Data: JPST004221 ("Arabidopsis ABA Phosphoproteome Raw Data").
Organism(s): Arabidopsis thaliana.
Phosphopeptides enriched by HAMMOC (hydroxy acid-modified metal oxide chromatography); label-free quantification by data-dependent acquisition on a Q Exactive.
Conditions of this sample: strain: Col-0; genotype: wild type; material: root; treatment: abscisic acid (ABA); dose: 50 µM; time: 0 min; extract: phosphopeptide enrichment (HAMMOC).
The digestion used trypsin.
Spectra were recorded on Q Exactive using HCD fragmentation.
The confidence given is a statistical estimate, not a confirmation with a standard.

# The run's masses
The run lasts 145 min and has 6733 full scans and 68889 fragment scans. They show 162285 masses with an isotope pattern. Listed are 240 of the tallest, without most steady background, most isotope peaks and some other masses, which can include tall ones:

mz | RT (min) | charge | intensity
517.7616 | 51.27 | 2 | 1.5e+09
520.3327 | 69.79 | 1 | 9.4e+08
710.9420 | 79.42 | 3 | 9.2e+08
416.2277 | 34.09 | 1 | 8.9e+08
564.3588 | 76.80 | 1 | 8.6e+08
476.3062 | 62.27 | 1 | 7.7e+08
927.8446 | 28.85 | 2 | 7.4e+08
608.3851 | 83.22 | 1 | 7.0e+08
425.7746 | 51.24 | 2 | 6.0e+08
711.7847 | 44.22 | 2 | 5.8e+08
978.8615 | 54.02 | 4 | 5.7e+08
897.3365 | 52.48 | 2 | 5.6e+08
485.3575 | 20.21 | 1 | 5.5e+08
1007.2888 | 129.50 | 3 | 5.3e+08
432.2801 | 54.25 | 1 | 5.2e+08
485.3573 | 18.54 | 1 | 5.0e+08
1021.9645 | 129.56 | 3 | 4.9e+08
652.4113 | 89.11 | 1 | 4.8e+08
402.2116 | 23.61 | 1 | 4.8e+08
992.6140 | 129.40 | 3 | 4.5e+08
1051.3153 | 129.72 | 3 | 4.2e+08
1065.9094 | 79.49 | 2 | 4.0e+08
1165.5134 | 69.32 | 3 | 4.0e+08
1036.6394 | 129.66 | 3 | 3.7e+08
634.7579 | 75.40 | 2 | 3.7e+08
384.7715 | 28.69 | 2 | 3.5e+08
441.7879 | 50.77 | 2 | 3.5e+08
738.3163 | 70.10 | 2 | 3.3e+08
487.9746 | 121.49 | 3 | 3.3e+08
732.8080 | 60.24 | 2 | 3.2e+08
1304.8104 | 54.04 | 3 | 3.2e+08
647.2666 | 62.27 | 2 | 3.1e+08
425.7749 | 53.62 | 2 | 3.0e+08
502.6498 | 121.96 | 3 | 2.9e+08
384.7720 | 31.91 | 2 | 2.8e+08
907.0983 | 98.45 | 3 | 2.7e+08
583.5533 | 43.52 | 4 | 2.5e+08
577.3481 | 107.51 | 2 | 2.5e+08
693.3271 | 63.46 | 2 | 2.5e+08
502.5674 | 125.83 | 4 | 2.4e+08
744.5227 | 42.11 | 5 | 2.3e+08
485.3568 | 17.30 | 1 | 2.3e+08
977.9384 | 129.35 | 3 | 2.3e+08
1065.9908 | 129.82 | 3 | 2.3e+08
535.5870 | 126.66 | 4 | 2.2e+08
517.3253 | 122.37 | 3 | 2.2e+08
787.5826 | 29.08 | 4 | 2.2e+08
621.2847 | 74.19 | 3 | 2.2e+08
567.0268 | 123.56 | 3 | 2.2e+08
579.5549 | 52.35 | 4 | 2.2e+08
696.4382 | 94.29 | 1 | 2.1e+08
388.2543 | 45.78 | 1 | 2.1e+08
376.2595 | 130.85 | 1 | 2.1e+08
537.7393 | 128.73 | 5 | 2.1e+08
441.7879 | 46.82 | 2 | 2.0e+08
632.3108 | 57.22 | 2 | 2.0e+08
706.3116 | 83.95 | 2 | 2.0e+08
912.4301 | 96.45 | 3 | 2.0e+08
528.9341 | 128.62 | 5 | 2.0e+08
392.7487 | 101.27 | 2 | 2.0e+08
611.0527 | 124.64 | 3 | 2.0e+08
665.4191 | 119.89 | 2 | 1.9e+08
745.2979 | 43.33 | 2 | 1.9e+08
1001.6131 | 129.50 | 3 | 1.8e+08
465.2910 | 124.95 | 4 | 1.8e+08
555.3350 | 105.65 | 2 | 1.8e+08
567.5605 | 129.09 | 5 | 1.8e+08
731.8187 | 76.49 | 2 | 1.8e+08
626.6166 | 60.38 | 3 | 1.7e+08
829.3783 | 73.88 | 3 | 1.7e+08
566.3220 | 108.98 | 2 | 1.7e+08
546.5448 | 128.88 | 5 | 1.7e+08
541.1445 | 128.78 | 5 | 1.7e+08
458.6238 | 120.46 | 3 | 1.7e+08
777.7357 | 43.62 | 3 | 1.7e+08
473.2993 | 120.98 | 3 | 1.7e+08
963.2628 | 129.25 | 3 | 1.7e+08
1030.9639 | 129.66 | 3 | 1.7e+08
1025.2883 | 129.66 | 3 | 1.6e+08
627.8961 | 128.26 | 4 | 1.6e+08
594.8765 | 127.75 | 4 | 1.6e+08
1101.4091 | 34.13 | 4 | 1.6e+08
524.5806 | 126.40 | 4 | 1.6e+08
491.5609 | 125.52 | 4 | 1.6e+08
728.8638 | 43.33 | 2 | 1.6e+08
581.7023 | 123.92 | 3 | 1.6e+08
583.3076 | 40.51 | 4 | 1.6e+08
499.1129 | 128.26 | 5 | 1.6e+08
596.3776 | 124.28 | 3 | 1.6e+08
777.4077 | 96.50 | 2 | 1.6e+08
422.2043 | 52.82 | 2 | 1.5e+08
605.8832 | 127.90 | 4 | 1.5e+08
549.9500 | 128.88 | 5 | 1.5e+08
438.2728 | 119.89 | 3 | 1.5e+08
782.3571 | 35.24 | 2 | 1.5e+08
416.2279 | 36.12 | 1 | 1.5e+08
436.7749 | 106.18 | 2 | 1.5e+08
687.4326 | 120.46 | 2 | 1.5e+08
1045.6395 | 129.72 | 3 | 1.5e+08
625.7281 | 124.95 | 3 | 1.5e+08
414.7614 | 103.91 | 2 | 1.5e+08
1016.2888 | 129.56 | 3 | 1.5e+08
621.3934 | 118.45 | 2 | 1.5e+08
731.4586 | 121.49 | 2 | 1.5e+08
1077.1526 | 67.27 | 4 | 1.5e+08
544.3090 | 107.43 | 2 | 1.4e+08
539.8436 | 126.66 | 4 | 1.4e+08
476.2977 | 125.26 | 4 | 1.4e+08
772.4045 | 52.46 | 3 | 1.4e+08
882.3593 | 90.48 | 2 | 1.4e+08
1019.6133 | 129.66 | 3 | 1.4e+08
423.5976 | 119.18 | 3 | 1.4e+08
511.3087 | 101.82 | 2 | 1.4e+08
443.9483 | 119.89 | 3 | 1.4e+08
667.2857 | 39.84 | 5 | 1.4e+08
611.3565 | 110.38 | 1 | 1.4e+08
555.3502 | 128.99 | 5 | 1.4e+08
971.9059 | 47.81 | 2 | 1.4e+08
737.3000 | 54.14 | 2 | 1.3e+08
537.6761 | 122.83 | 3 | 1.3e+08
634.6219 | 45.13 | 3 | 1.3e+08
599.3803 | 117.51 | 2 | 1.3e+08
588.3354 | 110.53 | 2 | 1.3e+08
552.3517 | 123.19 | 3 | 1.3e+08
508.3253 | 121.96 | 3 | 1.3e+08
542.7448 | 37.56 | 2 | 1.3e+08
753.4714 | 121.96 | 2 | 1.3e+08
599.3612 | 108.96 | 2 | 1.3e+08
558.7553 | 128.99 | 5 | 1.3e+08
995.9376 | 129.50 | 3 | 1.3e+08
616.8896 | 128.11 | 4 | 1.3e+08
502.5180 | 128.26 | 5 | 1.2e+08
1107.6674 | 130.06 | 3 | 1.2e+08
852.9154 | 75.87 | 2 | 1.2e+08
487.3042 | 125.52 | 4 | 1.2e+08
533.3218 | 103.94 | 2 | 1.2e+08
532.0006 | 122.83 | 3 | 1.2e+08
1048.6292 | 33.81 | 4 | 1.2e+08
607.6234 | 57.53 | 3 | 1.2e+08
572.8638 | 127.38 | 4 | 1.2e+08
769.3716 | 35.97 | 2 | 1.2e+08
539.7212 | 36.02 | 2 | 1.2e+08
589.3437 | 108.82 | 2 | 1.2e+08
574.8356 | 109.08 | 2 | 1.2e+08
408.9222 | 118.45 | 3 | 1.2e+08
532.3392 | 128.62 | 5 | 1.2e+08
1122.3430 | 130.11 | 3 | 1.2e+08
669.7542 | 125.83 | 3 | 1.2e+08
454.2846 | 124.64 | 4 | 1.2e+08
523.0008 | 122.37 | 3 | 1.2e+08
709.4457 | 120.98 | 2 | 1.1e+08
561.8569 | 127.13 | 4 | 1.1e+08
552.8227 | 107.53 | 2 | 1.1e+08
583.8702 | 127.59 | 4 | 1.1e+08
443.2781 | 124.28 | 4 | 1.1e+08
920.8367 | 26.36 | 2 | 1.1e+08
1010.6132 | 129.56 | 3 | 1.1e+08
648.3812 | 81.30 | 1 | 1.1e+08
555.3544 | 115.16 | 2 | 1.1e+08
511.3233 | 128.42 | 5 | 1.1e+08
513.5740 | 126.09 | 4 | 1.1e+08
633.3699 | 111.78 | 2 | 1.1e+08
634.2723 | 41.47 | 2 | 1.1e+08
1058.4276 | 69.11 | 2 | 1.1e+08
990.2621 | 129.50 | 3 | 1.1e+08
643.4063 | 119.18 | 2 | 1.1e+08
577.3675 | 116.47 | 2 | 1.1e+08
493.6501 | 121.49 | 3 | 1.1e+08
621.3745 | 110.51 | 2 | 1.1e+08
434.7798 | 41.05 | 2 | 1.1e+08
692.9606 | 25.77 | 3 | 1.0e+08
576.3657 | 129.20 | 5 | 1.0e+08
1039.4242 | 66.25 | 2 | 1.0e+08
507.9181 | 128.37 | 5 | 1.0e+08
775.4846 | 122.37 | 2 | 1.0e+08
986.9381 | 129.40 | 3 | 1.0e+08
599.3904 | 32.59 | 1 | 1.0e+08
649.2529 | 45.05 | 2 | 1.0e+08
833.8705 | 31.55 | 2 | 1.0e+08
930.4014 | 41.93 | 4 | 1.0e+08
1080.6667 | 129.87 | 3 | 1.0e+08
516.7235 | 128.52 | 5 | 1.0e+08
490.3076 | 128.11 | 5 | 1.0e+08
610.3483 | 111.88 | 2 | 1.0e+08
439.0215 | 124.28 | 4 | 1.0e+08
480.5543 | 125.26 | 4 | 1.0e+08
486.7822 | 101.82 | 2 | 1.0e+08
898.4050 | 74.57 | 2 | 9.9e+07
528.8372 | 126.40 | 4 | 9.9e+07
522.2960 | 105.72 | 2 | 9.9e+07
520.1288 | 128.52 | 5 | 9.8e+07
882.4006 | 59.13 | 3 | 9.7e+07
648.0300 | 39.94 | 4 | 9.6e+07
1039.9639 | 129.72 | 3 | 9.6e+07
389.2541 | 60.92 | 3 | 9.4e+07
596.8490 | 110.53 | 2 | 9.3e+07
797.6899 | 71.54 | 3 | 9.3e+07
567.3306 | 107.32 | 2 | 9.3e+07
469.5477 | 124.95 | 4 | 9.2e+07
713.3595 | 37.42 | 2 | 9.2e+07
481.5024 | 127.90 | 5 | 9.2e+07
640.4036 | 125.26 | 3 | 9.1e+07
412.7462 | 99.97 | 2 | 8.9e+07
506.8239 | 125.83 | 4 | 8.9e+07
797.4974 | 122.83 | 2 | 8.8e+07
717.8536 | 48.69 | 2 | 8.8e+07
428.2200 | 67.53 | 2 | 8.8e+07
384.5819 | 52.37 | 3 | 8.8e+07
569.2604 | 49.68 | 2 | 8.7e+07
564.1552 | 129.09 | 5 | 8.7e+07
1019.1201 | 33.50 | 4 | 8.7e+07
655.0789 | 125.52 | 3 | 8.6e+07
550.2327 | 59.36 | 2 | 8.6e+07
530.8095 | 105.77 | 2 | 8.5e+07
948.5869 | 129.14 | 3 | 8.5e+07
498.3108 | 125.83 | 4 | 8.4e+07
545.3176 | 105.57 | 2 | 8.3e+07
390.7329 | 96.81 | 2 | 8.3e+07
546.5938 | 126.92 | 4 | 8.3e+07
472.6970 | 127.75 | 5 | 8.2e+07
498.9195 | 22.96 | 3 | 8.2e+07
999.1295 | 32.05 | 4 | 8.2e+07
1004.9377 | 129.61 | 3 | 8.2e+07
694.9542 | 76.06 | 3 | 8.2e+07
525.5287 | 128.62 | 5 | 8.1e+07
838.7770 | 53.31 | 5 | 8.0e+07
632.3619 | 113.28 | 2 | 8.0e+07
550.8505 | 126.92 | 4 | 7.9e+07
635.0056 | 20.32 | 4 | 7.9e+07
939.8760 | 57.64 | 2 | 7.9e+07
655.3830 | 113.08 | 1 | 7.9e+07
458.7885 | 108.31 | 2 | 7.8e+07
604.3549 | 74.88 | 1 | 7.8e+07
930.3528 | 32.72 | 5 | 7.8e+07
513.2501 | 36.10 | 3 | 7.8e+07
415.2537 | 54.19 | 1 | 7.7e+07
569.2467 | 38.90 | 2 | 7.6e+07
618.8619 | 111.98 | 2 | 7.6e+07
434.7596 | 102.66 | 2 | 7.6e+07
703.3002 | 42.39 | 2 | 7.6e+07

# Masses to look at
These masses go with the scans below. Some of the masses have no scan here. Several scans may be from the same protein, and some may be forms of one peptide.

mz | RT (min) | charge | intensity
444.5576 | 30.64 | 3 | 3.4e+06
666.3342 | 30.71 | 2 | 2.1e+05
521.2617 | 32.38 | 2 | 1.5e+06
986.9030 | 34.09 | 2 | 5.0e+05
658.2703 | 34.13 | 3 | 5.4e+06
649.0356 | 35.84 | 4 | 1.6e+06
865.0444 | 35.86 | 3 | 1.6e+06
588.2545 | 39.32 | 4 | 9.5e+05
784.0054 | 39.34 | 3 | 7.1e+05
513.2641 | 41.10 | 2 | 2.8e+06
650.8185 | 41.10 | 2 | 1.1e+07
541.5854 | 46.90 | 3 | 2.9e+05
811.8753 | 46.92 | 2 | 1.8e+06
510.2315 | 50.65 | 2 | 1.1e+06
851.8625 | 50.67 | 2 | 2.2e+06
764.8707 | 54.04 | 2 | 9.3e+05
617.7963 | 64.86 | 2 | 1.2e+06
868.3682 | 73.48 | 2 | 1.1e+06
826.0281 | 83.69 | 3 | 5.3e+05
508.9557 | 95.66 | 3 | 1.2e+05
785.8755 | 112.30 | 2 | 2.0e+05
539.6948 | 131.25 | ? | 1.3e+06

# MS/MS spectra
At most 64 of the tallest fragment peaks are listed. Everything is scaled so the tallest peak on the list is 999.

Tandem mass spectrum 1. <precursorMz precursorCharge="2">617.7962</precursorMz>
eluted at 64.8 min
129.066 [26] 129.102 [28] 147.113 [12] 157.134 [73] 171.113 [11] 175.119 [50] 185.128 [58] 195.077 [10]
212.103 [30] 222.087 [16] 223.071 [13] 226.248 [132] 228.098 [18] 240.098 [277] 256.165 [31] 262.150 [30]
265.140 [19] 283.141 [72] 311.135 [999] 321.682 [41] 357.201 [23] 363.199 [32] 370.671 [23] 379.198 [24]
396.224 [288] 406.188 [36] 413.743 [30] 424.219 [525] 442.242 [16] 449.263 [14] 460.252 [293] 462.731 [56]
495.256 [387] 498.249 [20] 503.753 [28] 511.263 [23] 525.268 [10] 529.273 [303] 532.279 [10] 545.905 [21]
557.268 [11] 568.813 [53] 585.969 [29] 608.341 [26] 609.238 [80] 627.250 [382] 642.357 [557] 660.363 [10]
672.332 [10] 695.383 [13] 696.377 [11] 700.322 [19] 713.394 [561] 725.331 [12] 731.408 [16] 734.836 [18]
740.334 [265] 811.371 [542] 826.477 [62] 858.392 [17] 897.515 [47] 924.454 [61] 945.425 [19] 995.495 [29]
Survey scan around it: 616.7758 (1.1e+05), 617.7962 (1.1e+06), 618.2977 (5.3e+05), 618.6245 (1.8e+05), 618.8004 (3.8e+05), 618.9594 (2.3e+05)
Ranking:
- [-17.0265]-QQALAIS[+79.9663]PTSR (near certain, 99%)
Protein: Myosin-17 (XI-K, F4K5J1)
Explained peaks: internal AL-CO = 157.134, y1 = 175.119, internal AL = 185.128, a2 = 212.103, b2-H2O = 222.087, b2-NH3 = 223.071, b2 = 240.098, internal ALA = 256.165, y2 = 262.150, y5-H3PO4^2 = 265.140, a3 = 283.141, b3 = 311.135, y6-H3PO4^2 = 321.682, y7-H3PO4^2 = 357.201, y3 = 363.199, y6^2 = 370.671, a4 = 396.224, y7^2 = 406.188, y8-H3PO4^2 = 413.743, b4 = 424.219, y4-H2O = 442.242, y9-H3PO4^2 = 449.263, y4 = 460.252, y8^2 = 462.731, b5 = 495.256, y9^2 = 498.249, y5-H3PO4 = 529.273, b6 = 608.341, y5-H2O = 609.238, y5 = 627.250, y6-H3PO4 = 642.357, y7-H3PO4 = 713.394, y6 = 740.334, y7 = 811.371, y8-H3PO4 = 826.477, y9-H3PO4 = 897.515, y8 = 924.454, y9 = 995.495

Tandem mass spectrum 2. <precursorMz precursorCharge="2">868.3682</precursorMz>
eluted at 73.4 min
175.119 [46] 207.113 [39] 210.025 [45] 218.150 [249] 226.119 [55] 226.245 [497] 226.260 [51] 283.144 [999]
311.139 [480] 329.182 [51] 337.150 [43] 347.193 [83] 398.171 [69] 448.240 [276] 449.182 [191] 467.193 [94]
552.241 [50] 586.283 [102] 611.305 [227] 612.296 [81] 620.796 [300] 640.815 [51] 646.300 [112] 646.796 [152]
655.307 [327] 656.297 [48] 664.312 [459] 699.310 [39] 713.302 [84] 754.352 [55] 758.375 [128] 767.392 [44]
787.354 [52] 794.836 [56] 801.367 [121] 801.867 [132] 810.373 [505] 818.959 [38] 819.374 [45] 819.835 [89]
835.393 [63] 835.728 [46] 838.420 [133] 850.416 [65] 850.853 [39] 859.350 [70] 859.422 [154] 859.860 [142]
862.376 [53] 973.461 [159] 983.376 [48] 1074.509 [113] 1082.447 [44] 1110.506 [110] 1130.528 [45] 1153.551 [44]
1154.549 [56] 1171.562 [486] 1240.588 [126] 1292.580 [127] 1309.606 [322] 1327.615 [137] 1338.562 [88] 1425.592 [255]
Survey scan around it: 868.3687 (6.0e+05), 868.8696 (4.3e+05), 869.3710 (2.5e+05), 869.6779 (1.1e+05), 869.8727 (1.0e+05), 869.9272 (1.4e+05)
Ranking:
- FYSS[+79.9663]PTNTFYTEAK (near certain, 99%)
Protein: Serine/threonine-protein kinase D6PKL3 (D6PKL3, Q05999)
Explained peaks: y2 = 218.150, a2 = 283.144, b2 = 311.139, y3-H2O = 329.182, y3 = 347.193, b3 = 398.171, y4 = 448.240, b4-H3PO4 = 467.193, y10^2 = 586.283, y5 = 611.305, y11-H3PO4^2 = 620.796, y12-H3PO4^2 = 664.312, y12^2 = 713.302, y6 = 758.375, y13^2 = 794.836, parent-H3PO4^2 = 819.374, y7 = 859.422, parent-NH3^2 = 859.860, y8 = 973.461, y9 = 1074.509, y10-H2O = 1153.551, y10-H2O isotope = 1154.549, y10 = 1171.562, y11-H3PO4 = 1240.588, y12-H3PO4 = 1327.615, y11 = 1338.562, y12 = 1425.592

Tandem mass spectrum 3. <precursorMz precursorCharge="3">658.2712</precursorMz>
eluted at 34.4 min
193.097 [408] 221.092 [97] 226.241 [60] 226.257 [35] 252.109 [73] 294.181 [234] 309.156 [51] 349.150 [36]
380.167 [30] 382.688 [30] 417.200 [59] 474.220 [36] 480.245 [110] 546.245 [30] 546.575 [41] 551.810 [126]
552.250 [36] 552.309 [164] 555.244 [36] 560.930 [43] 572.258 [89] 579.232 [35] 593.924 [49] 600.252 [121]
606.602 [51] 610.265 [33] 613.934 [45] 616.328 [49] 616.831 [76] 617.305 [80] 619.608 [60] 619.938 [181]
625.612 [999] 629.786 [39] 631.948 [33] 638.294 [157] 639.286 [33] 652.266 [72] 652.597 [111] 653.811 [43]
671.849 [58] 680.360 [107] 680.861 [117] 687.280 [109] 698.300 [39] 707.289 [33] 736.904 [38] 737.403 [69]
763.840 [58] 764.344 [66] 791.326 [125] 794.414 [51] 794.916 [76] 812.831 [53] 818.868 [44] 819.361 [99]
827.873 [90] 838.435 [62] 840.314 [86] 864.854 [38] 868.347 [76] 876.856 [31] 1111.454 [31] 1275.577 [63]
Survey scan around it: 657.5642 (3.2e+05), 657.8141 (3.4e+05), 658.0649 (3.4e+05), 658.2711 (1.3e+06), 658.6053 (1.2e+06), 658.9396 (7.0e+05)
Ranking:
- GYQNHPSGSNS[+79.9663]FHGEFK (very likely, 95%)
Protein: ARF guanine-nucleotide exchange factor GNL1 (GNL1, Q9FLY5)
Explained peaks: a2 = 193.097, b2 = 221.092, internal NH = 252.109, y2 = 294.181, y5^2 = 309.156, b3 = 349.150, internal QNH = 380.167, y6^2 = 382.688, y7-H3PO4^2 = 417.200, y8-H3PO4^2 = 474.220, y4 = 480.245, y10-H3PO4^2 = 546.245, a5 = 572.258, b5 = 600.252, y5 = 617.305, parent-H3PO4^3 = 625.612, y12-H3PO4^2 = 638.294, parent-H2O^3 = 652.266, parent-NH3^3 = 652.597, y12^2 = 687.280, b13-H3PO4^2 = 698.300, y14-H3PO4^2 = 763.840, y14-H3PO4^2 isotope = 764.344, b15-H3PO4^2 = 791.326, y14^2 = 812.831, y15-H3PO4^2 = 827.873, b15^2 = 840.314, b16-H3PO4^2 = 864.854, y15-NH3^2 = 868.347, y15^2 = 876.856, b11-H3PO4 = 1111.454, y12-H3PO4 = 1275.577

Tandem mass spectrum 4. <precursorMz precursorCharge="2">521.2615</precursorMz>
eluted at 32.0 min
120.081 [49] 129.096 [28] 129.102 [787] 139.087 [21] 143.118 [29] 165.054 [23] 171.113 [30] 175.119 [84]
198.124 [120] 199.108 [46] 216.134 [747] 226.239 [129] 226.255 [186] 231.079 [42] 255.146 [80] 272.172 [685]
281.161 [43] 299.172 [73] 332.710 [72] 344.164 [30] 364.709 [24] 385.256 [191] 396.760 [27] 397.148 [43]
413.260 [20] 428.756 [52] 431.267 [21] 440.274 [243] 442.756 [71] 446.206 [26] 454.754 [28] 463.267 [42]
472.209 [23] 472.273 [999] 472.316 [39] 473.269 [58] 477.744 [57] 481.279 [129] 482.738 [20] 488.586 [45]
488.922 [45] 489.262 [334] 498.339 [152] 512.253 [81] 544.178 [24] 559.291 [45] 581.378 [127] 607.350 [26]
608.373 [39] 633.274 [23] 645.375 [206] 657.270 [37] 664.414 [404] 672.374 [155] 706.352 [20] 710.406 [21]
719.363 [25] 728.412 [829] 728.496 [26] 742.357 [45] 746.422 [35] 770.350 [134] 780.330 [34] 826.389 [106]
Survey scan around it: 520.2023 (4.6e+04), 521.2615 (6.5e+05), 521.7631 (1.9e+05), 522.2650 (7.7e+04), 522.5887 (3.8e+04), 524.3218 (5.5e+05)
Ranking:
- SKT[+79.9663]M[+15.9949]LLPR (near certain, 99%)
Protein: Myosin-17 (XI-K, F4K5J1)
Explained peaks: y1 = 175.119, b2-H2O = 198.124, b2-NH3 = 199.108, b2 = 216.134, y2-NH3 = 255.146, y2 = 272.172, b3-H3PO4 = 299.172, y6-H3PO4^2 = 364.709, y3 = 385.256, b3 = 397.148, y7-H3PO4^2 = 428.756, b4-H3PO4 = 446.206, parent-H3PO4^2 = 472.273, y7^2 = 477.744, parent-CH4SO^2 = 489.262, y4 = 498.339, parent-H2O^2 = 512.253, b4 = 544.178, b5-H3PO4 = 559.291, y5-CH4SO = 581.378, y5 = 645.375, b5 = 657.270, b6-H3PO4 = 672.374, b6-CH4SO = 706.352, y6-H3PO4 = 728.412, a6 = 742.357, b6 = 770.350, y6 = 826.389

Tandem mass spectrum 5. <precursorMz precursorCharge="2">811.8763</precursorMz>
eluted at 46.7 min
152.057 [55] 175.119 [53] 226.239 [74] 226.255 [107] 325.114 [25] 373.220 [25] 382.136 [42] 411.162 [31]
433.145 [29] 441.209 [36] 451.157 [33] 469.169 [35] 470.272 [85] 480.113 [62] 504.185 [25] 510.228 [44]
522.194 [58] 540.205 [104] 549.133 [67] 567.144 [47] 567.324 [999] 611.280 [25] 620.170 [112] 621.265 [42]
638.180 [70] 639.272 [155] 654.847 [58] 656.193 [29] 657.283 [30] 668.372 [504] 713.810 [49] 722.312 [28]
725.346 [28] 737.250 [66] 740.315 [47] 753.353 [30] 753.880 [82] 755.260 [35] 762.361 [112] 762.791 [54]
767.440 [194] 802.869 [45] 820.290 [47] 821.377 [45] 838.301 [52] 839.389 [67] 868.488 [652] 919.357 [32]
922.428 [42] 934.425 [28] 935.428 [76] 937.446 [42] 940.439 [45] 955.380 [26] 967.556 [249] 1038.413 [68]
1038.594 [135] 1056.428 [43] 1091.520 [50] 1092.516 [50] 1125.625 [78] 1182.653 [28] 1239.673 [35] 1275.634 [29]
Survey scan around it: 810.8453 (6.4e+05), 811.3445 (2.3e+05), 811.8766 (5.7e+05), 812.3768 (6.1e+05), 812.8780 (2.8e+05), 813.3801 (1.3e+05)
Ranking:
- ESS[+79.9663]GGSAVTVTPPPTR (likely, 80%)
- ES[+79.9663]SGGSAVTVTPPPTR (long shot, 15%)
The doubt is over which residue is modified.
Protein: hypothetical protein (At3g05850, A0A384KT86)
Explained peaks under the best match: y1 = 175.119, y3 = 373.220, y4 = 470.272, b5-H2O = 480.113, b6-H2O = 567.144, y5 = 567.324, b7-H2O = 638.180, y14-H3PO4^2 = 654.847, b7 = 656.193, b8-H3PO4 = 657.283, y6 = 668.372, b8-H2O = 737.250, b8 = 755.260, y7 = 767.440, parent-H2O^2 = 802.869, b9-H2O = 838.301, y8 = 868.488, b10 = 955.380, y9 = 967.556, b11-H2O = 1038.413, y10 = 1038.594, b11 = 1056.428, y11 = 1125.625, y12 = 1182.653, y13 = 1239.673

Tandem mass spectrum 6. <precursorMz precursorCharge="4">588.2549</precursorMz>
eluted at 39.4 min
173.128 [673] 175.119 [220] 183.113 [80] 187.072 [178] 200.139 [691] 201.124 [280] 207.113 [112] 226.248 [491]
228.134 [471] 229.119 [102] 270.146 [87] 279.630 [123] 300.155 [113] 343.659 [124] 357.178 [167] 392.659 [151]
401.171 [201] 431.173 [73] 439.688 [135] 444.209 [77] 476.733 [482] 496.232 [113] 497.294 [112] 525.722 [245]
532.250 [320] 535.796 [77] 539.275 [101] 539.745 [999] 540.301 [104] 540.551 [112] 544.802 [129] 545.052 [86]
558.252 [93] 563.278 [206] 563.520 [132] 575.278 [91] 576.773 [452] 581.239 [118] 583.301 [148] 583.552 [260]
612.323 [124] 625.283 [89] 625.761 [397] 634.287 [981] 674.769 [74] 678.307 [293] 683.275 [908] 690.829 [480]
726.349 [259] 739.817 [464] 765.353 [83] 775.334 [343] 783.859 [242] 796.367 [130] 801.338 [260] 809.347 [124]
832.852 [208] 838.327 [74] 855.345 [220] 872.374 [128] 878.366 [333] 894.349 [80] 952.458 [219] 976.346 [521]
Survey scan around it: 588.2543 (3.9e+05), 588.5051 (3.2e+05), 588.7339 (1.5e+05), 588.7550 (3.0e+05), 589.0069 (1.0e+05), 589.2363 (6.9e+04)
Ranking:
- NIESNQDALDAEGVS[+79.9663]DDGHKR (near certain, 99%)
Protein: Uncharacterized protein AT4g26190 (F20B18.300, Q9SZJ0)
Explained peaks: y1 = 175.119, internal DA = 187.072, a2 = 200.139, internal LD-CO = 201.124, b2 = 228.134, internal LD = 229.119, internal DAL = 300.155, b3 = 357.178, b4 = 444.209, y9-H3PO4^2 = 476.733, y4 = 497.294, y9^2 = 525.722, b5 = 558.252, y11-H3PO4^2 = 576.773, y10-H2O^2 = 581.239, y5 = 612.323, y11^2 = 625.761, y12-H3PO4^2 = 634.287, y12^2 = 683.275, y13-H3PO4^2 = 690.829, y14-H3PO4^2 = 726.349, y13^2 = 739.817, y14^2 = 775.334, y15-H3PO4^2 = 783.859, y7-H3PO4 = 796.367, b7 = 801.338, y15^2 = 832.852, b8-NH3 = 855.345, b8 = 872.374, y7 = 894.349, y9-H3PO4 = 952.458

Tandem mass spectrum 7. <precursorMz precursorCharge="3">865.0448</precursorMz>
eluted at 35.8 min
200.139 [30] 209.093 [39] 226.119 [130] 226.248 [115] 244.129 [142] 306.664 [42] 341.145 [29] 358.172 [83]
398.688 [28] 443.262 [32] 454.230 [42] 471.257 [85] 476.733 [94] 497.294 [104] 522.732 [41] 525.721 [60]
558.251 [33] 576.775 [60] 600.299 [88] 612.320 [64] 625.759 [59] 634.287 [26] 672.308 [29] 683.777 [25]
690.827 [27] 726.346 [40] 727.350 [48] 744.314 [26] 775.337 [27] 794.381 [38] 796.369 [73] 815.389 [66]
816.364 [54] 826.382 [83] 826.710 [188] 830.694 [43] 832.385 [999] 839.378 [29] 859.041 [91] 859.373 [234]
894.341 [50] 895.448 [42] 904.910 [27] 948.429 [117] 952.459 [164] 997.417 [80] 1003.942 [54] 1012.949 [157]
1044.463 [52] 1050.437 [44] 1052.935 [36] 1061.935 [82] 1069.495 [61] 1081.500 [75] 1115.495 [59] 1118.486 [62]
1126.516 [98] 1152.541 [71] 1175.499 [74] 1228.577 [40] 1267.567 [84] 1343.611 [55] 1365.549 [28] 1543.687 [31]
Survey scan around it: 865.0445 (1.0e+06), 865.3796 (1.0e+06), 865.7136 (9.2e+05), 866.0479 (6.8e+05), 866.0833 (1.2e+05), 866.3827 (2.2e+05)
Compared with scan 6, the neutral mass is about 243.12 Da heavier. Shared peaks include scan 6's y4, y5, y7, y9^2, y11^2 and y14^2. Shifted by that mass: scan 6's b2 to 471.257 (b4 here), b3 to 600.299 (b5 here), b7 to 1044.463 (b9 here), b8 to 1115.495 (b10 here).
Ranking:
- DKNIESNQDALDAEGVS[+79.9663]DDGHKR (near certain, 99%)
Protein: Uncharacterized protein AT4g26190 (F20B18.300, Q9SZJ0)
Explained peaks: b2-H2O = 226.119, b2 = 244.129, y5^2 = 306.664, b3-NH3 = 341.145, b3 = 358.172, y7-H3PO4^2 = 398.688, a4 = 443.262, b4-NH3 = 454.230, b4 = 471.257, y9-H3PO4^2 = 476.733, y4 = 497.294, b9^2 = 522.732, y9^2 = 525.721, b10^2 = 558.251, y11-H3PO4^2 = 576.775, b5 = 600.299, y5 = 612.320, y11^2 = 625.759, y12-H3PO4^2 = 634.287, b12^2 = 672.308, y13-H3PO4^2 = 690.827, y14-H3PO4^2 = 726.346, y6 = 727.350, y14^2 = 775.337, y7-H3PO4 = 796.369, parent-H3PO4^3 = 832.385, parent-H2O^3 = 859.041, parent-NH3^3 = 859.373, y7 = 894.341, y8-H3PO4 = 895.448, y17-H3PO4^2 = 904.910, y18-H3PO4^2 = 948.429, y9-H3PO4 = 952.459, y18^2 = 997.417, y19-H3PO4^2 = 1012.949, b9 = 1044.463, y9 = 1050.437, y19-H2O^2 = 1052.935, y19^2 = 1061.935, y20-H3PO4^2 = 1069.495, y10-H3PO4 = 1081.500, b10 = 1115.495, y20^2 = 1118.486, y21-H3PO4^2 = 1126.516, y11-H3PO4 = 1152.541, y21^2 = 1175.499, b11 = 1228.577, y12-H3PO4 = 1267.567, b12 = 1343.611, y12 = 1365.549, b14 = 1543.687

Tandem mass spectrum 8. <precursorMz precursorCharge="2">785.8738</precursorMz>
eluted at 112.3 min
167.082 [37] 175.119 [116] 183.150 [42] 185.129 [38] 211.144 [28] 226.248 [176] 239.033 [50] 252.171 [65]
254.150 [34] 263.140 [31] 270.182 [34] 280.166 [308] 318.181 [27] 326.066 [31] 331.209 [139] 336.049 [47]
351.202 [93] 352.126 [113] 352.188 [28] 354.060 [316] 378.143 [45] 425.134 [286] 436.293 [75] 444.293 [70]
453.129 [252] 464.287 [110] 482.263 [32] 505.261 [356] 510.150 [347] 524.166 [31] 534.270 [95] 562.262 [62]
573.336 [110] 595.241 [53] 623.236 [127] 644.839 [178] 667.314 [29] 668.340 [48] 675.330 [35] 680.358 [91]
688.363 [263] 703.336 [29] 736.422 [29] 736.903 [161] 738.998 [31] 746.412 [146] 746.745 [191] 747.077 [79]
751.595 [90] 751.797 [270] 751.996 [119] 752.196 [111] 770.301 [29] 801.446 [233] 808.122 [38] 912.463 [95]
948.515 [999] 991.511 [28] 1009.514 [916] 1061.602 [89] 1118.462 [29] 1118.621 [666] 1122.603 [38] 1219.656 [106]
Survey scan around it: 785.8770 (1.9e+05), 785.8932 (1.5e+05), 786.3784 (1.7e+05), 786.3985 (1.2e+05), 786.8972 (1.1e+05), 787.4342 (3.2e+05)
Ranking:
- C[+47.9847]SDVGIFIDELGVR (very likely, 85%)
- none of these (long shot, 15%)
Protein: Kunitz trypsin inhibitor 4 (KTI4, Q8RXD5)
Explained peaks: y1 = 175.119, b2 = 239.033, internal VGI = 270.182, internal GIF = 318.181, a3 = 326.066, y3 = 331.209, b3-H2O = 336.049, b3 = 354.060, a4 = 425.134, y4 = 444.293, b4 = 453.129, b5 = 510.150, y5 = 573.336, a6 = 595.241, b6 = 623.236, y6 = 688.363, b7 = 770.301, y7 = 801.446, y8 = 948.515, y9 = 1061.602, y10 = 1118.621

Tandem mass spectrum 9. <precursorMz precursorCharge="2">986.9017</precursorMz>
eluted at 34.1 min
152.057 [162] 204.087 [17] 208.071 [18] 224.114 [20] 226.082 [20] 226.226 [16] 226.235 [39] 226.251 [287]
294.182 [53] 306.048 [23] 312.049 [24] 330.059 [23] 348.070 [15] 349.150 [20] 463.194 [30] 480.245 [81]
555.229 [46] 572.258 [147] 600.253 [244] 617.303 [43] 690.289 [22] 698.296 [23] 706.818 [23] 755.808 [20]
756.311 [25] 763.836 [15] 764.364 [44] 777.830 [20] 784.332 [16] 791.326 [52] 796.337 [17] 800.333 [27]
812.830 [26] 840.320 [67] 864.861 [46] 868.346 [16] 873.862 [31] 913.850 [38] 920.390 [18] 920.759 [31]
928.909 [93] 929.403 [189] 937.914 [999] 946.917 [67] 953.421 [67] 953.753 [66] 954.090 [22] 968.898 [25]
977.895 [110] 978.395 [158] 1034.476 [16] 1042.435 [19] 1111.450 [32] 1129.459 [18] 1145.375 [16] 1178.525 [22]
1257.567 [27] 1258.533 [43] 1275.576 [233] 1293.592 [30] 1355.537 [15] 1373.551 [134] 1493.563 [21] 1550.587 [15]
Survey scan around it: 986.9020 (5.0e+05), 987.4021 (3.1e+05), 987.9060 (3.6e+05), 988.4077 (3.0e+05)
Same neutral mass as scan 3, at another charge and at about the same time. Recurring here: scan 3's b3, b5, b15^2, y2, y4, y5 and y14^2.
Ranking:
- GYQNHPSGSNS[+79.9663]FHGEFK (very likely, 90%)
- GYQNHPSGS[+79.9663]NSFHGEFK (long shot, 10%)
The doubt is over which residue is modified.
Protein: ARF guanine-nucleotide exchange factor GNL1 (GNL1, Q9FLY5)
Explained peaks under the best match: y2 = 294.182, b3 = 349.150, b4 = 463.194, y4 = 480.245, a5 = 572.258, b5 = 600.253, y5 = 617.303, b13-H3PO4^2 = 698.296, y13-H3PO4^2 = 706.818, y13^2 = 755.808, y13^2 isotope = 756.311, y14-H3PO4^2 = 763.836, b7 = 784.332, b15-H3PO4^2 = 791.326, y14^2 = 812.830, b15^2 = 840.320, b16-H3PO4^2 = 864.861, y15-NH3^2 = 868.346, b16^2 = 913.850, parent-H3PO4^2 = 937.914, parent-H2O^2 = 977.895, parent-NH3^2 = 978.395, y9-H3PO4 = 1034.476, b10 = 1042.435, b11-H3PO4 = 1111.450, y11-H3PO4 = 1178.525, b12-H3PO4 = 1258.533, y12-H3PO4 = 1275.576, y12-H2O = 1355.537, y12 = 1373.551, b13 = 1493.563, b14 = 1550.587

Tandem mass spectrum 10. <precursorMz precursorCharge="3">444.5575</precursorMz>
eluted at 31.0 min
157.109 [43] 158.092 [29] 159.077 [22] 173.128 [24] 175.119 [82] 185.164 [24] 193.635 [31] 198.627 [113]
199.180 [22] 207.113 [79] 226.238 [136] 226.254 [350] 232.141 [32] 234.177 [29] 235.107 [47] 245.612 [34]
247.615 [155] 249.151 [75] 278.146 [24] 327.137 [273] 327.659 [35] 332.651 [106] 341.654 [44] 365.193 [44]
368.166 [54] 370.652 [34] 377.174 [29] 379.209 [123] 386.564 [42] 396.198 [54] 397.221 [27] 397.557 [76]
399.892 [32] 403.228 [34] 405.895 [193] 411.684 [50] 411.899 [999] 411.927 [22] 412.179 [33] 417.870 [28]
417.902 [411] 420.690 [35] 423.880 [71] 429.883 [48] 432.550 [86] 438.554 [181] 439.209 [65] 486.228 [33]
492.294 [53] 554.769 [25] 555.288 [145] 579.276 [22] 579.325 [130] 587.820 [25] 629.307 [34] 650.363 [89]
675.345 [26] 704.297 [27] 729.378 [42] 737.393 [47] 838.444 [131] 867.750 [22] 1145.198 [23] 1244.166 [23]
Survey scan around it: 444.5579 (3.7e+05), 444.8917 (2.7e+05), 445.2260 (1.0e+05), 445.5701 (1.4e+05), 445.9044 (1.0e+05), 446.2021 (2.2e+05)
Ranking:
- RRT[+79.9663]TSASLFGR (near certain, 98%)
Protein: Myosin-17 (XI-K, F4K5J1)
Explained peaks: b2^2 = 157.109, y1-NH3 = 158.092, internal SA = 159.077, y1 = 175.119, b3-H3PO4^2 = 198.627, y2 = 232.141, b3^2 = 247.615, b4-H3PO4^2 = 249.151, b5-H2O^2 = 332.651, b5^2 = 341.654, b6-H2O^2 = 368.166, b6^2 = 377.174, y3 = 379.209, b7-H2O^2 = 411.684, parent-H3PO4^3 = 411.899, b7-NH3^2 = 412.179, b7^2 = 420.690, parent-H2O^3 = 438.554, y4 = 492.294, b10^2 = 579.276, y5 = 579.325, y6 = 650.363, y7 = 737.393, y8 = 838.444

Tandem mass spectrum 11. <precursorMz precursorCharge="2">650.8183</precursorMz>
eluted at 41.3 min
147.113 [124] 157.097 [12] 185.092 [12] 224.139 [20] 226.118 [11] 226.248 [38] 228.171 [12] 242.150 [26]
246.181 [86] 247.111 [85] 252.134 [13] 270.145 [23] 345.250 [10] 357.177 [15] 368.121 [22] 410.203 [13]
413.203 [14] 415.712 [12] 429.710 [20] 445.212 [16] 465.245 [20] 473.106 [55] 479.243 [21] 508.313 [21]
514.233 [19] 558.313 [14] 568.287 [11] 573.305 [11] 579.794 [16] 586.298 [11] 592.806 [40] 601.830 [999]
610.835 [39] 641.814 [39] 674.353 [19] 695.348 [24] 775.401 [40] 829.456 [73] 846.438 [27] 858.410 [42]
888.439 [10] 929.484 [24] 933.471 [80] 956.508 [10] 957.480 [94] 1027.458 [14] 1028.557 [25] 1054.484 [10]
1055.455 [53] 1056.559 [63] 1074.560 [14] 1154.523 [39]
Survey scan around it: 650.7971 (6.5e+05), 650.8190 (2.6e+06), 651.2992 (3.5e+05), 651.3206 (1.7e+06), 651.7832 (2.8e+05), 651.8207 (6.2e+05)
Ranking:
- SPIDRGS[+79.9663]YVVK (near certain, 99%)
Protein: Probable leucine-rich repeat receptor-like protein kinase At5g49770 (At5g49770, Q9LT96)
Explained peaks: y1 = 147.113, a2 = 157.097, b2 = 185.092, y2-H2O = 228.171, y2 = 246.181, y3 = 345.250, b4 = 413.203, b8-H3PO4^2 = 429.710, b9-H3PO4^2 = 479.243, y4 = 508.313, y10-H3PO4^2 = 558.313, parent-H3PO4^2 = 601.830, parent-H2O^2 = 641.814, b7-H3PO4 = 695.348, b8-H3PO4 = 858.410, y7 = 888.439, b9-H3PO4 = 957.480, a9 = 1027.458, b9 = 1055.455, b10 = 1154.523

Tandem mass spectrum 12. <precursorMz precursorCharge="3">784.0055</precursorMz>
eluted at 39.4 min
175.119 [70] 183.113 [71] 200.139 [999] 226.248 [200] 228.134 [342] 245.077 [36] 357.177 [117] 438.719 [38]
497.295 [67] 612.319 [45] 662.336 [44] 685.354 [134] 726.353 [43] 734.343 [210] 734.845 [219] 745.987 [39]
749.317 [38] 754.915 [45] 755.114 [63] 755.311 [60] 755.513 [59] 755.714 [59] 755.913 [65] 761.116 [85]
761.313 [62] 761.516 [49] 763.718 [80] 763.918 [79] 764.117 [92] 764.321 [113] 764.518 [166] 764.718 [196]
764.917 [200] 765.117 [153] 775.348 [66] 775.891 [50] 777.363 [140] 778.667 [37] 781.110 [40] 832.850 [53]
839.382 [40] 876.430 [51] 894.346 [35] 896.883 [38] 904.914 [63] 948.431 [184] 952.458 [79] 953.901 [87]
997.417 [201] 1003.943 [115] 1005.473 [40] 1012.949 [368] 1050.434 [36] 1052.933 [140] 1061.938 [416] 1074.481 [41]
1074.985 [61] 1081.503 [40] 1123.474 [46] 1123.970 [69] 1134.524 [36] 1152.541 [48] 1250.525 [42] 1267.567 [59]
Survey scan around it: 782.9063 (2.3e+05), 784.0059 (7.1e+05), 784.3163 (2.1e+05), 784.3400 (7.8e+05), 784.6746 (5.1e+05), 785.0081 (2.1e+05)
Same neutral mass as scan 6, in a different charge state and at about the same time. The peaks in common include that scan's b2, b3, y1, y4, y5, y7 and y15^2.
Ranking:
- NIESNQDALDAEGVS[+79.9663]DDGHKR (near certain, 99%)
Protein: Uncharacterized protein AT4g26190 (F20B18.300, Q9SZJ0)
Explained peaks: y1 = 175.119, a2 = 200.139, b2 = 228.134, b3 = 357.177, y4 = 497.295, y5 = 612.319, y14-H3PO4^2 = 726.353, y20^3 = 745.987, y15^2 = 832.850, y7 = 894.346, y16^2 = 896.883, y17-H3PO4^2 = 904.914, y18-H3PO4^2 = 948.431, y9-H3PO4 = 952.458, y17^2 = 953.901, y18^2 = 997.417, y19-H3PO4^2 = 1012.949, y9 = 1050.434, y19-H2O^2 = 1052.933, y19^2 = 1061.938, y10-H3PO4 = 1081.503, y11-H3PO4 = 1152.541, y11 = 1250.525, y12-H3PO4 = 1267.567

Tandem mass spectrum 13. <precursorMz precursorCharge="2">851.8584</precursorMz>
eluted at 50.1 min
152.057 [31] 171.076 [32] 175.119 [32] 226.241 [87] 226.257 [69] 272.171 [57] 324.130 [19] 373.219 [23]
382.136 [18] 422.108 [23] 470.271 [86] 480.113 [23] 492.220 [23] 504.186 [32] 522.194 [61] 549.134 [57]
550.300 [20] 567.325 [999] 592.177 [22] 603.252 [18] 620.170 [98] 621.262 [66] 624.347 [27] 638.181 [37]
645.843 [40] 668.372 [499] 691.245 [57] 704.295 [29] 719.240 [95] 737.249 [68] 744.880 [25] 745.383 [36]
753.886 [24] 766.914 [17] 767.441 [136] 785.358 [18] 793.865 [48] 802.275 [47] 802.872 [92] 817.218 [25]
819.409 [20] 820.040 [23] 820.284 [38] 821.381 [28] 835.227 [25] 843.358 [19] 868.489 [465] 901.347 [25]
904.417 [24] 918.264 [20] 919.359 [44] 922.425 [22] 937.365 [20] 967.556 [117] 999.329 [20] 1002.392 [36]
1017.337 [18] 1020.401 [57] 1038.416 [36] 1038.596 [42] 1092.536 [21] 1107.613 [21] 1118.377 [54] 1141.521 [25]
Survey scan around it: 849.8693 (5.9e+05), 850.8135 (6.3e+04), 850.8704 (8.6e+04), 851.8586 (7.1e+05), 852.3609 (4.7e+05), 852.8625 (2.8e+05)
Ranking:
- ES[+79.9663]SGGS[+79.9663]AVTVTPPPTR (toss-up, 45%)
- ESS[+79.9663]GGS[+79.9663]AVTVTPPPTR (toss-up, 40%)
- ES[+79.9663]S[+79.9663]GGSAVTVTPPPTR (long shot, 10%)
The doubt is over which residue is modified.
Protein: hypothetical protein (At3g05850, A0A384KT86)
Explained peaks under the best match: y1 = 175.119, y3 = 373.219, y4 = 470.271, b5-H2O = 480.113, y5-NH3 = 550.300, y5 = 567.325, b7-H3PO4 = 638.181, y6 = 668.372, b8-H3PO4 = 737.249, y7 = 767.441, parent-H3PO4^2 = 802.872, b8-H2O = 817.218, b8 = 835.227, y8 = 868.489, b9-H2O = 918.264, b10-H3PO4 = 937.365, y9 = 967.556, b10-H2O = 1017.337, b11-H3PO4 = 1038.416, y10 = 1038.596, y11-H3PO4 = 1107.613, b11-H2O = 1118.377

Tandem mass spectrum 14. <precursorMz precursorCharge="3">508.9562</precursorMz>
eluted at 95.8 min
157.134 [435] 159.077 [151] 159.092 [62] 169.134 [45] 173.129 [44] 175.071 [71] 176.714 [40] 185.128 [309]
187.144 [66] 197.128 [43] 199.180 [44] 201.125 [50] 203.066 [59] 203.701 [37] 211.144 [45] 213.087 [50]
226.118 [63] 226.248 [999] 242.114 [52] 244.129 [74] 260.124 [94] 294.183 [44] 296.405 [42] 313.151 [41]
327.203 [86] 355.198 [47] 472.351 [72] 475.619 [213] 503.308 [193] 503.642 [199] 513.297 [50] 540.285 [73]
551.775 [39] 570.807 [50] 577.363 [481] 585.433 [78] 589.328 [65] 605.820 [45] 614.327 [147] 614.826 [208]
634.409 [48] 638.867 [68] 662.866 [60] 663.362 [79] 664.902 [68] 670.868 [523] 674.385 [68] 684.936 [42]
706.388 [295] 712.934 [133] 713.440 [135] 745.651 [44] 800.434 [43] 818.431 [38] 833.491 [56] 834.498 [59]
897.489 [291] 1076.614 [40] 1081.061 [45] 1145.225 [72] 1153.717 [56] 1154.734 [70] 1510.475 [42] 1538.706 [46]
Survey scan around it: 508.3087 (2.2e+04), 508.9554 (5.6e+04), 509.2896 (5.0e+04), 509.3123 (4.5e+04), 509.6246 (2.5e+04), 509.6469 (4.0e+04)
Ranking:
- LALSDKPFLVM[+15.9949]FK (near certain, 99%)
Protein: Kunitz trypsin inhibitor 4 (KTI4, Q8RXD5)
Explained peaks: a2 = 157.134, b2 = 185.128, y2 = 294.183, y8^2 = 513.297, y4 = 540.285, y9^2 = 570.807, y10-NH3^2 = 605.820, y10^2 = 614.327, y10^2 isotope = 614.826, y11-CH4SO^2 = 638.867, y11^2 = 670.868, y12-CH4SO^2 = 674.385, y12^2 = 706.388, y6 = 800.434, y7-CH4SO = 833.491, y7-CH4SO isotope = 834.498, y7 = 897.489, y9-CH4SO = 1076.614

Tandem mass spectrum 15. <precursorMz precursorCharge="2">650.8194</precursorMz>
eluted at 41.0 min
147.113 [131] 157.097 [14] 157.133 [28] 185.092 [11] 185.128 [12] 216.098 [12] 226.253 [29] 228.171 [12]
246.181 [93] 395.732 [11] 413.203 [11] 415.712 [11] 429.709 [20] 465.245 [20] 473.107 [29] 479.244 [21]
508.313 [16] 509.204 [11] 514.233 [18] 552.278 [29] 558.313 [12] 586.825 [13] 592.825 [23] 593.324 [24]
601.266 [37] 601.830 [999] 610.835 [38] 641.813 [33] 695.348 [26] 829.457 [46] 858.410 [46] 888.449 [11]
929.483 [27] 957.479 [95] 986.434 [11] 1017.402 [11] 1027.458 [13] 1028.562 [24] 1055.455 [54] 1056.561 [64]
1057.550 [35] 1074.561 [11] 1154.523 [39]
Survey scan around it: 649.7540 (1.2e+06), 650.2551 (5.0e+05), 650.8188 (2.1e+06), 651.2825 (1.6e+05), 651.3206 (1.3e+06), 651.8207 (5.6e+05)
The same precursor as scan 11 and at about the same time. The peaks in common include that scan's b2, b4, b9, b10, y1, y2 and y4.
Ranking:
- SPIDRGS[+79.9663]YVVK (near certain, 99%)
Protein: Probable leucine-rich repeat receptor-like protein kinase At5g49770 (At5g49770, Q9LT96)
Explained peaks: y1 = 147.113, a2 = 157.097, b2 = 185.092, y2-H2O = 228.171, y2 = 246.181, y7-H3PO4^2 = 395.732, b4 = 413.203, b8-H3PO4^2 = 429.709, b9-H3PO4^2 = 479.244, y4 = 508.313, b5-NH3 = 552.278, y10-H3PO4^2 = 558.313, parent-H3PO4^2 = 601.830, parent-H2O^2 = 641.813, b7-H3PO4 = 695.348, b8-H3PO4 = 858.410, b9-H3PO4 = 957.479, y8-NH3 = 986.434, a9 = 1027.458, b9 = 1055.455, b10 = 1154.523

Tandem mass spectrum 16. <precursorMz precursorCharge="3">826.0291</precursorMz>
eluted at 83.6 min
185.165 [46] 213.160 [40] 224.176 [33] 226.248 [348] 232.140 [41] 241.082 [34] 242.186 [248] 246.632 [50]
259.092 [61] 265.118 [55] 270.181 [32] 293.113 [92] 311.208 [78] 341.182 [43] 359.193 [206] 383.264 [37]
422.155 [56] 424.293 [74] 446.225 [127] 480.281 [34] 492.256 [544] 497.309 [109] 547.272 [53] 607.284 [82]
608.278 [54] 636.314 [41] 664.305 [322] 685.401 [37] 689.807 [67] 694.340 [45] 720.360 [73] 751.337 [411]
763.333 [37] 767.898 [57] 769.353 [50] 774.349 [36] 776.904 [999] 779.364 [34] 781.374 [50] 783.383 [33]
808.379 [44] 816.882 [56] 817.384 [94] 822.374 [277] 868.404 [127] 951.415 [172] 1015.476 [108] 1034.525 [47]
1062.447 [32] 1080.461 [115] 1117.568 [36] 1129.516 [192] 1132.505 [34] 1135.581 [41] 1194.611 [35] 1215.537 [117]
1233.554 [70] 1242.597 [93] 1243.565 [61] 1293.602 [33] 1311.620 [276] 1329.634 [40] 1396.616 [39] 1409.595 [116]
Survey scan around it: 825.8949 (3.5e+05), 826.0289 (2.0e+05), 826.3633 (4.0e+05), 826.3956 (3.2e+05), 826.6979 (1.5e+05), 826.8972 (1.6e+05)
Ranking:
- LVGLNPNADS[+79.9663]ATYEEASGDPYGR (near certain, 98%)
Protein: Probable leucine-rich repeat receptor-like protein kinase At5g49770 (At5g49770, Q9LT96)
Explained peaks: a2 = 185.165, b2 = 213.160, y2 = 232.140, internal EE-H2O = 241.082, a3 = 242.186, y4^2 = 246.632, internal EE = 259.092, internal TY = 265.118, b3 = 270.181, internal YE = 293.113, b4 = 383.264, internal YEE = 422.155, b5-NH3 = 480.281, y4 = 492.256, b5 = 497.309, y5 = 607.284, y6 = 664.305, y7 = 751.337, y8 = 822.374, y9 = 951.415, b11-H3PO4 = 1034.525, y10-H2O = 1062.447, y10 = 1080.461, b11 = 1132.505, b12-H3PO4 = 1135.581, b12-H2O = 1215.537, b12 = 1233.554, b13 = 1396.616

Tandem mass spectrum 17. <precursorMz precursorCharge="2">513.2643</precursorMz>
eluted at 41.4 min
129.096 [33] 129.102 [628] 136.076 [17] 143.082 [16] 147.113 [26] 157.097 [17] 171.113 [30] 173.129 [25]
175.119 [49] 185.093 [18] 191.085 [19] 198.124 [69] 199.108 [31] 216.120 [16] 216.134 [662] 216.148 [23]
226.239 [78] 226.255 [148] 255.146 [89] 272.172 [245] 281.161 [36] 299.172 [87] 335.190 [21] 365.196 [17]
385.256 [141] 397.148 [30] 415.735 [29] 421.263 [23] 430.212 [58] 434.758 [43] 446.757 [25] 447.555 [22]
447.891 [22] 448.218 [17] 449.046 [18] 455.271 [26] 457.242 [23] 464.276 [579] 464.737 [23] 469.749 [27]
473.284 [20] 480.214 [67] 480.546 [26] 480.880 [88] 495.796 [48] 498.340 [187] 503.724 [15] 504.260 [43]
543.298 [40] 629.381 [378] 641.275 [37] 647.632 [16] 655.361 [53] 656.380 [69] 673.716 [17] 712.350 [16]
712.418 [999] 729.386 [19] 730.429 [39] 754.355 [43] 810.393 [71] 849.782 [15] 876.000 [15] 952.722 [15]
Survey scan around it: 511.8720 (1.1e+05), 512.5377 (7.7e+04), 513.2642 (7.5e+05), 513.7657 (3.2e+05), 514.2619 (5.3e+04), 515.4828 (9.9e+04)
Against scan 4, this peptide measures about 15.99 Da lighter. Shared peaks include scan 4's b2, b3, y1, y2, y3 and y4. Moved by the same mass, divided by the ion's charge: scan 4's b5 to 641.275, b6 to 754.355, y5 to 629.381, y6 to 810.393, y7^2 to 469.749.
Ranking:
- SKT[+79.9663]MLLPR (near certain, 99%)
Protein: Myosin-17 (XI-K, F4K5J1)
Explained peaks: y1 = 175.119, b2-H2O = 198.124, b2-NH3 = 199.108, b2 = 216.134, y2-NH3 = 255.146, y2 = 272.172, b3-H3PO4 = 299.172, y3 = 385.256, b3 = 397.148, b4-H3PO4 = 430.212, internal MLLP = 455.271, parent-H3PO4^2 = 464.276, y7^2 = 469.749, y4 = 498.340, parent-H2O^2 = 504.260, b5-H3PO4 = 543.298, y5 = 629.381, b5 = 641.275, b6-H3PO4 = 656.380, y6-H3PO4 = 712.418, b6 = 754.355, y6 = 810.393

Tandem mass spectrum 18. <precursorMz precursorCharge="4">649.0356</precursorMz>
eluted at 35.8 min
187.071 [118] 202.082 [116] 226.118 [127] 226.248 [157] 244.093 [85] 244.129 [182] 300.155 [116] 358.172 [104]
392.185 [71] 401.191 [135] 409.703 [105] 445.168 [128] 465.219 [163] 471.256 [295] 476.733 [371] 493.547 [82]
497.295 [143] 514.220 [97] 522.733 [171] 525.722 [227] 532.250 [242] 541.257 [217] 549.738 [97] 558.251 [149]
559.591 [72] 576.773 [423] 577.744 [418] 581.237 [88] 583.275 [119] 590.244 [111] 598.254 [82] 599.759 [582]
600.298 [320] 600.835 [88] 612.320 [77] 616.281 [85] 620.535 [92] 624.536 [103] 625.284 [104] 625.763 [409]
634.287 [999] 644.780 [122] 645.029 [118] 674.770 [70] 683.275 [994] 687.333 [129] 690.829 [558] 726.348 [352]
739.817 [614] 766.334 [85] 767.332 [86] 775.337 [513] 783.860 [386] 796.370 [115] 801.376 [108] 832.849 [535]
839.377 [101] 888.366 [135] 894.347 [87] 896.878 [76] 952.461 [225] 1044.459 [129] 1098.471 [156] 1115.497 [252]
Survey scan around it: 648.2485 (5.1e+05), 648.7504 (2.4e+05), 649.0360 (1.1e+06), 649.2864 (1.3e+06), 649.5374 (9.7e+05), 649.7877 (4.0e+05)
The same neutral mass as scan 7, at another charge and at about the same time. Shared peaks include that scan's b10, b10^2, y4, y5, y7, y9^2, y11^2 and y14^2.
Ranking:
- DKNIESNQDALDAEGVS[+79.9663]DDGHKR (near certain, 99%)
Protein: Uncharacterized protein AT4g26190 (F20B18.300, Q9SZJ0)
Explained peaks: internal DA = 187.071, internal SN = 202.082, b2-H2O = 226.118, internal QD = 244.093, b2 = 244.129, internal DAL = 300.155, b3 = 358.172, b7-H2O^2 = 392.185, b7^2 = 401.191, internal SNQD = 445.168, b8^2 = 465.219, b4 = 471.256, y9-H3PO4^2 = 476.733, y13^3 = 493.547, y4 = 497.295, b9-NH3^2 = 514.220, b9^2 = 522.733, y9^2 = 525.722, y10-H3PO4^2 = 541.257, b10-NH3^2 = 549.738, b10^2 = 558.251, y11-H3PO4^2 = 576.773, y10-H2O^2 = 581.237, b5-NH3 = 583.275, y10^2 = 590.244, y16^3 = 598.254, b5 = 600.298, y5 = 612.320, parent-H3PO4^4 = 624.536, y11^2 = 625.763, y12-H3PO4^2 = 634.287, parent-NH3^4 = 644.780, parent-NH3^4 isotope = 645.029, y12^2 = 683.275, b6 = 687.333, y13-H3PO4^2 = 690.829, y14-H3PO4^2 = 726.348, y13^2 = 739.817, y14-H2O^2 = 766.334, y14^2 = 775.337, y15-H3PO4^2 = 783.860, y7-H3PO4 = 796.370, b7 = 801.376, y15^2 = 832.849, y16-NH3^2 = 888.366, y7 = 894.347, y16^2 = 896.878, y9-H3PO4 = 952.461, b9 = 1044.459, b10-NH3 = 1098.471, b10 = 1115.497

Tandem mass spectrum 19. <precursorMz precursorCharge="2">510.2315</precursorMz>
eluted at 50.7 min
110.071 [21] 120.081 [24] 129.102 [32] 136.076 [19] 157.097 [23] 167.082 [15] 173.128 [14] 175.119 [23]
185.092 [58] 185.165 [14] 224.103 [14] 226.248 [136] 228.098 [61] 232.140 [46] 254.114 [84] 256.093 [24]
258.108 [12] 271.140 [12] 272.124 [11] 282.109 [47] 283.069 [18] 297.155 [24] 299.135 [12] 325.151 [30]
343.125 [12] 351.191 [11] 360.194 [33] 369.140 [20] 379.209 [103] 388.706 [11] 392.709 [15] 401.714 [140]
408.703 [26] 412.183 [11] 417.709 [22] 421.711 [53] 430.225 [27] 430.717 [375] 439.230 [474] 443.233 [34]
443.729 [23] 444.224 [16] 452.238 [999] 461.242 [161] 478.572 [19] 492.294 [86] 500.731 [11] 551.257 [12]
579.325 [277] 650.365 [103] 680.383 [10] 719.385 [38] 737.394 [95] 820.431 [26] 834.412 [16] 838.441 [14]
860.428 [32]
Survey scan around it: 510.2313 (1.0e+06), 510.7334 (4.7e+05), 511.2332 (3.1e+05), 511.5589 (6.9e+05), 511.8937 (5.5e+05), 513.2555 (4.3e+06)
Relative to scan 10, the neutral mass is about 312.20 Da lighter. The peaks in common include that scan's y1, y2, y3, y4, y5, y6, y7 and y8.
Ranking:
- T[+79.9663]TSASLFGR (very likely, 85%)
- TT[+79.9663]SASLFGR (long shot, 15%)
The doubt is over which residue is modified.
Protein: Myosin-17 (XI-K, F4K5J1)
Explained peaks under the best match: F immonium = 120.081, y1 = 175.119, b2-H3PO4 = 185.092, y2 = 232.140, b3-H3PO4 = 272.124, b2 = 283.069, y7-H2O^2 = 360.194, y3 = 379.209, parent-H3PO4^2 = 461.242, y4 = 492.294, y5 = 579.325, y6 = 650.365, y7-H2O = 719.385, y7 = 737.394, y8-H2O = 820.431, y8 = 838.441

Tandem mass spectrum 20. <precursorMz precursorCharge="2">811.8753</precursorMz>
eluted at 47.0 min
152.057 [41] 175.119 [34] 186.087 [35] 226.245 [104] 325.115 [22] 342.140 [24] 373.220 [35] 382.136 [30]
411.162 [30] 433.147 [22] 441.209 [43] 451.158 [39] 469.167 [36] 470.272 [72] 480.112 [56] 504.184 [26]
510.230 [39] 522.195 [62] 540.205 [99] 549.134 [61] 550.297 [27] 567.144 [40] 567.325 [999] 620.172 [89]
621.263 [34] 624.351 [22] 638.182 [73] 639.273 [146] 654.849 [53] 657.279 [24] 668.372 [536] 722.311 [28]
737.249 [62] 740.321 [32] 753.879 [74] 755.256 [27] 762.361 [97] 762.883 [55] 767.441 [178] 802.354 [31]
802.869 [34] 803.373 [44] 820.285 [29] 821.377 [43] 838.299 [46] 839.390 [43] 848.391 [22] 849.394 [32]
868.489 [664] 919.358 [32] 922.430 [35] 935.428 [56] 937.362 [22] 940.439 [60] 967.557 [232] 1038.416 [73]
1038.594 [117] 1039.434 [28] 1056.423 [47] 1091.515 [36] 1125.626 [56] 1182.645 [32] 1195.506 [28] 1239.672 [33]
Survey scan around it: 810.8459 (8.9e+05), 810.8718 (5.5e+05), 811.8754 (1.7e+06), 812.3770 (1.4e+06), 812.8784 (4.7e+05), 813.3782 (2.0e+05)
Ranking:
- ESS[+79.9663]GGSAVTVTPPPTR (very likely, 85%)
- ES[+79.9663]SGGSAVTVTPPPTR (long shot, 15%)
The doubt is over which residue is modified.
Protein: hypothetical protein (At3g05850, A0A384KT86)
Explained peaks under the best match: y1 = 175.119, y3 = 373.220, y4 = 470.272, b5-H2O = 480.112, y5-NH3 = 550.297, b6-H2O = 567.144, y5 = 567.325, b7-H2O = 638.182, y14-H3PO4^2 = 654.849, b8-H3PO4 = 657.279, y6 = 668.372, b8-H2O = 737.249, b8 = 755.256, parent-H3PO4^2 = 762.883, y7 = 767.441, parent-H2O^2 = 802.869, parent-H2O^2 isotope = 803.373, b9-H2O = 838.299, y8 = 868.489, b10-H2O = 937.362, y9 = 967.557, b11-H2O = 1038.416, y10 = 1038.594, b11 = 1056.423, y11 = 1125.626, y12 = 1182.645, y13 = 1239.672

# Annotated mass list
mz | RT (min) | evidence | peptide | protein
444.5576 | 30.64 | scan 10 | RRT[+79.9663]TSASLFGR | XI-K
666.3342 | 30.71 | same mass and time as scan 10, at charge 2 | RRT[+79.9663]TSASLFGR | XI-K
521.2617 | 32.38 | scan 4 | SKT[+79.9663]M[+15.9949]LLPR | XI-K
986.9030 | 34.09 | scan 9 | GYQNHPSGSNS[+79.9663]FHGEFK (site uncertain) | GNL1
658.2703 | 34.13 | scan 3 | GYQNHPSGSNS[+79.9663]FHGEFK | GNL1
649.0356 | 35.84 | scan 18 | DKNIESNQDALDAEGVS[+79.9663]DDGHKR | F20B18.300
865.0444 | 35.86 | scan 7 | DKNIESNQDALDAEGVS[+79.9663]DDGHKR | F20B18.300
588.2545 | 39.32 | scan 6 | NIESNQDALDAEGVS[+79.9663]DDGHKR | F20B18.300
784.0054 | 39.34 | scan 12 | NIESNQDALDAEGVS[+79.9663]DDGHKR | F20B18.300
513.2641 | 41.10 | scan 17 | SKT[+79.9663]MLLPR | XI-K
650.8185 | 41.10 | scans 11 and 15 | SPIDRGS[+79.9663]YVVK | At5g49770
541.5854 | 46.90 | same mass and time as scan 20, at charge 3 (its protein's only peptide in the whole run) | ESS[+79.9663]GGSAVTVTPPPTR (site uncertain) | hypothetical protein (A0A384KT86) (rests on one peptide)
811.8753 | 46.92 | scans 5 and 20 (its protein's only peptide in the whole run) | ESS[+79.9663]GGSAVTVTPPPTR (site uncertain) | hypothetical protein (A0A384KT86) (rests on one peptide)
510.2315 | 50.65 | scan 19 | T[+79.9663]TSASLFGR (site uncertain) | XI-K
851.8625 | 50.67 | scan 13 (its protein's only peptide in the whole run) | ES[+79.9663]SGGS[+79.9663]AVTVTPPPTR (site uncertain) | hypothetical protein (A0A384KT86) (rests on one peptide)
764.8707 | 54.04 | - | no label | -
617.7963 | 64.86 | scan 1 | [-17.0265]-QQALAIS[+79.9663]PTSR | XI-K
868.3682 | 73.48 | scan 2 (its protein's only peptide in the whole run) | FYSS[+79.9663]PTNTFYTEAK | D6PKL3 (rests on one peptide)
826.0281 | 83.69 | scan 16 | LVGLNPNADS[+79.9663]ATYEEASGDPYGR | At5g49770
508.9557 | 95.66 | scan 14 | LALSDKPFLVM[+15.9949]FK | KTI4
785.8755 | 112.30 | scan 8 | C[+47.9847]SDVGIFIDELGVR | KTI4
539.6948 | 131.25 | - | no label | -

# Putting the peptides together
- Scans 1, 4, 10, 17 and 19: 4 peptides of Myosin-17 (XI-K, F4K5J1). These scans cover residues 1050-1060, 1066-1073 and 1209-1219 of its 1531 residues.
- Scans 6, 7, 12 and 18: 2 peptides of Uncharacterized protein AT4g26190 (F20B18.300, Q9SZJ0). These scans cover residues 598-620 of its 1067 residues.
- Scans 8 and 14: 2 peptides of Kunitz trypsin inhibitor 4 (KTI4, Q8RXD5). These scans cover residues 176-189 and 191-203 of its 215 residues.
- Scans 11, 15 and 16: 2 peptides of Probable leucine-rich repeat receptor-like protein kinase At5g49770 (At5g49770, Q9LT96). These scans cover residues 833-843 and 910-932 of its 946 residues.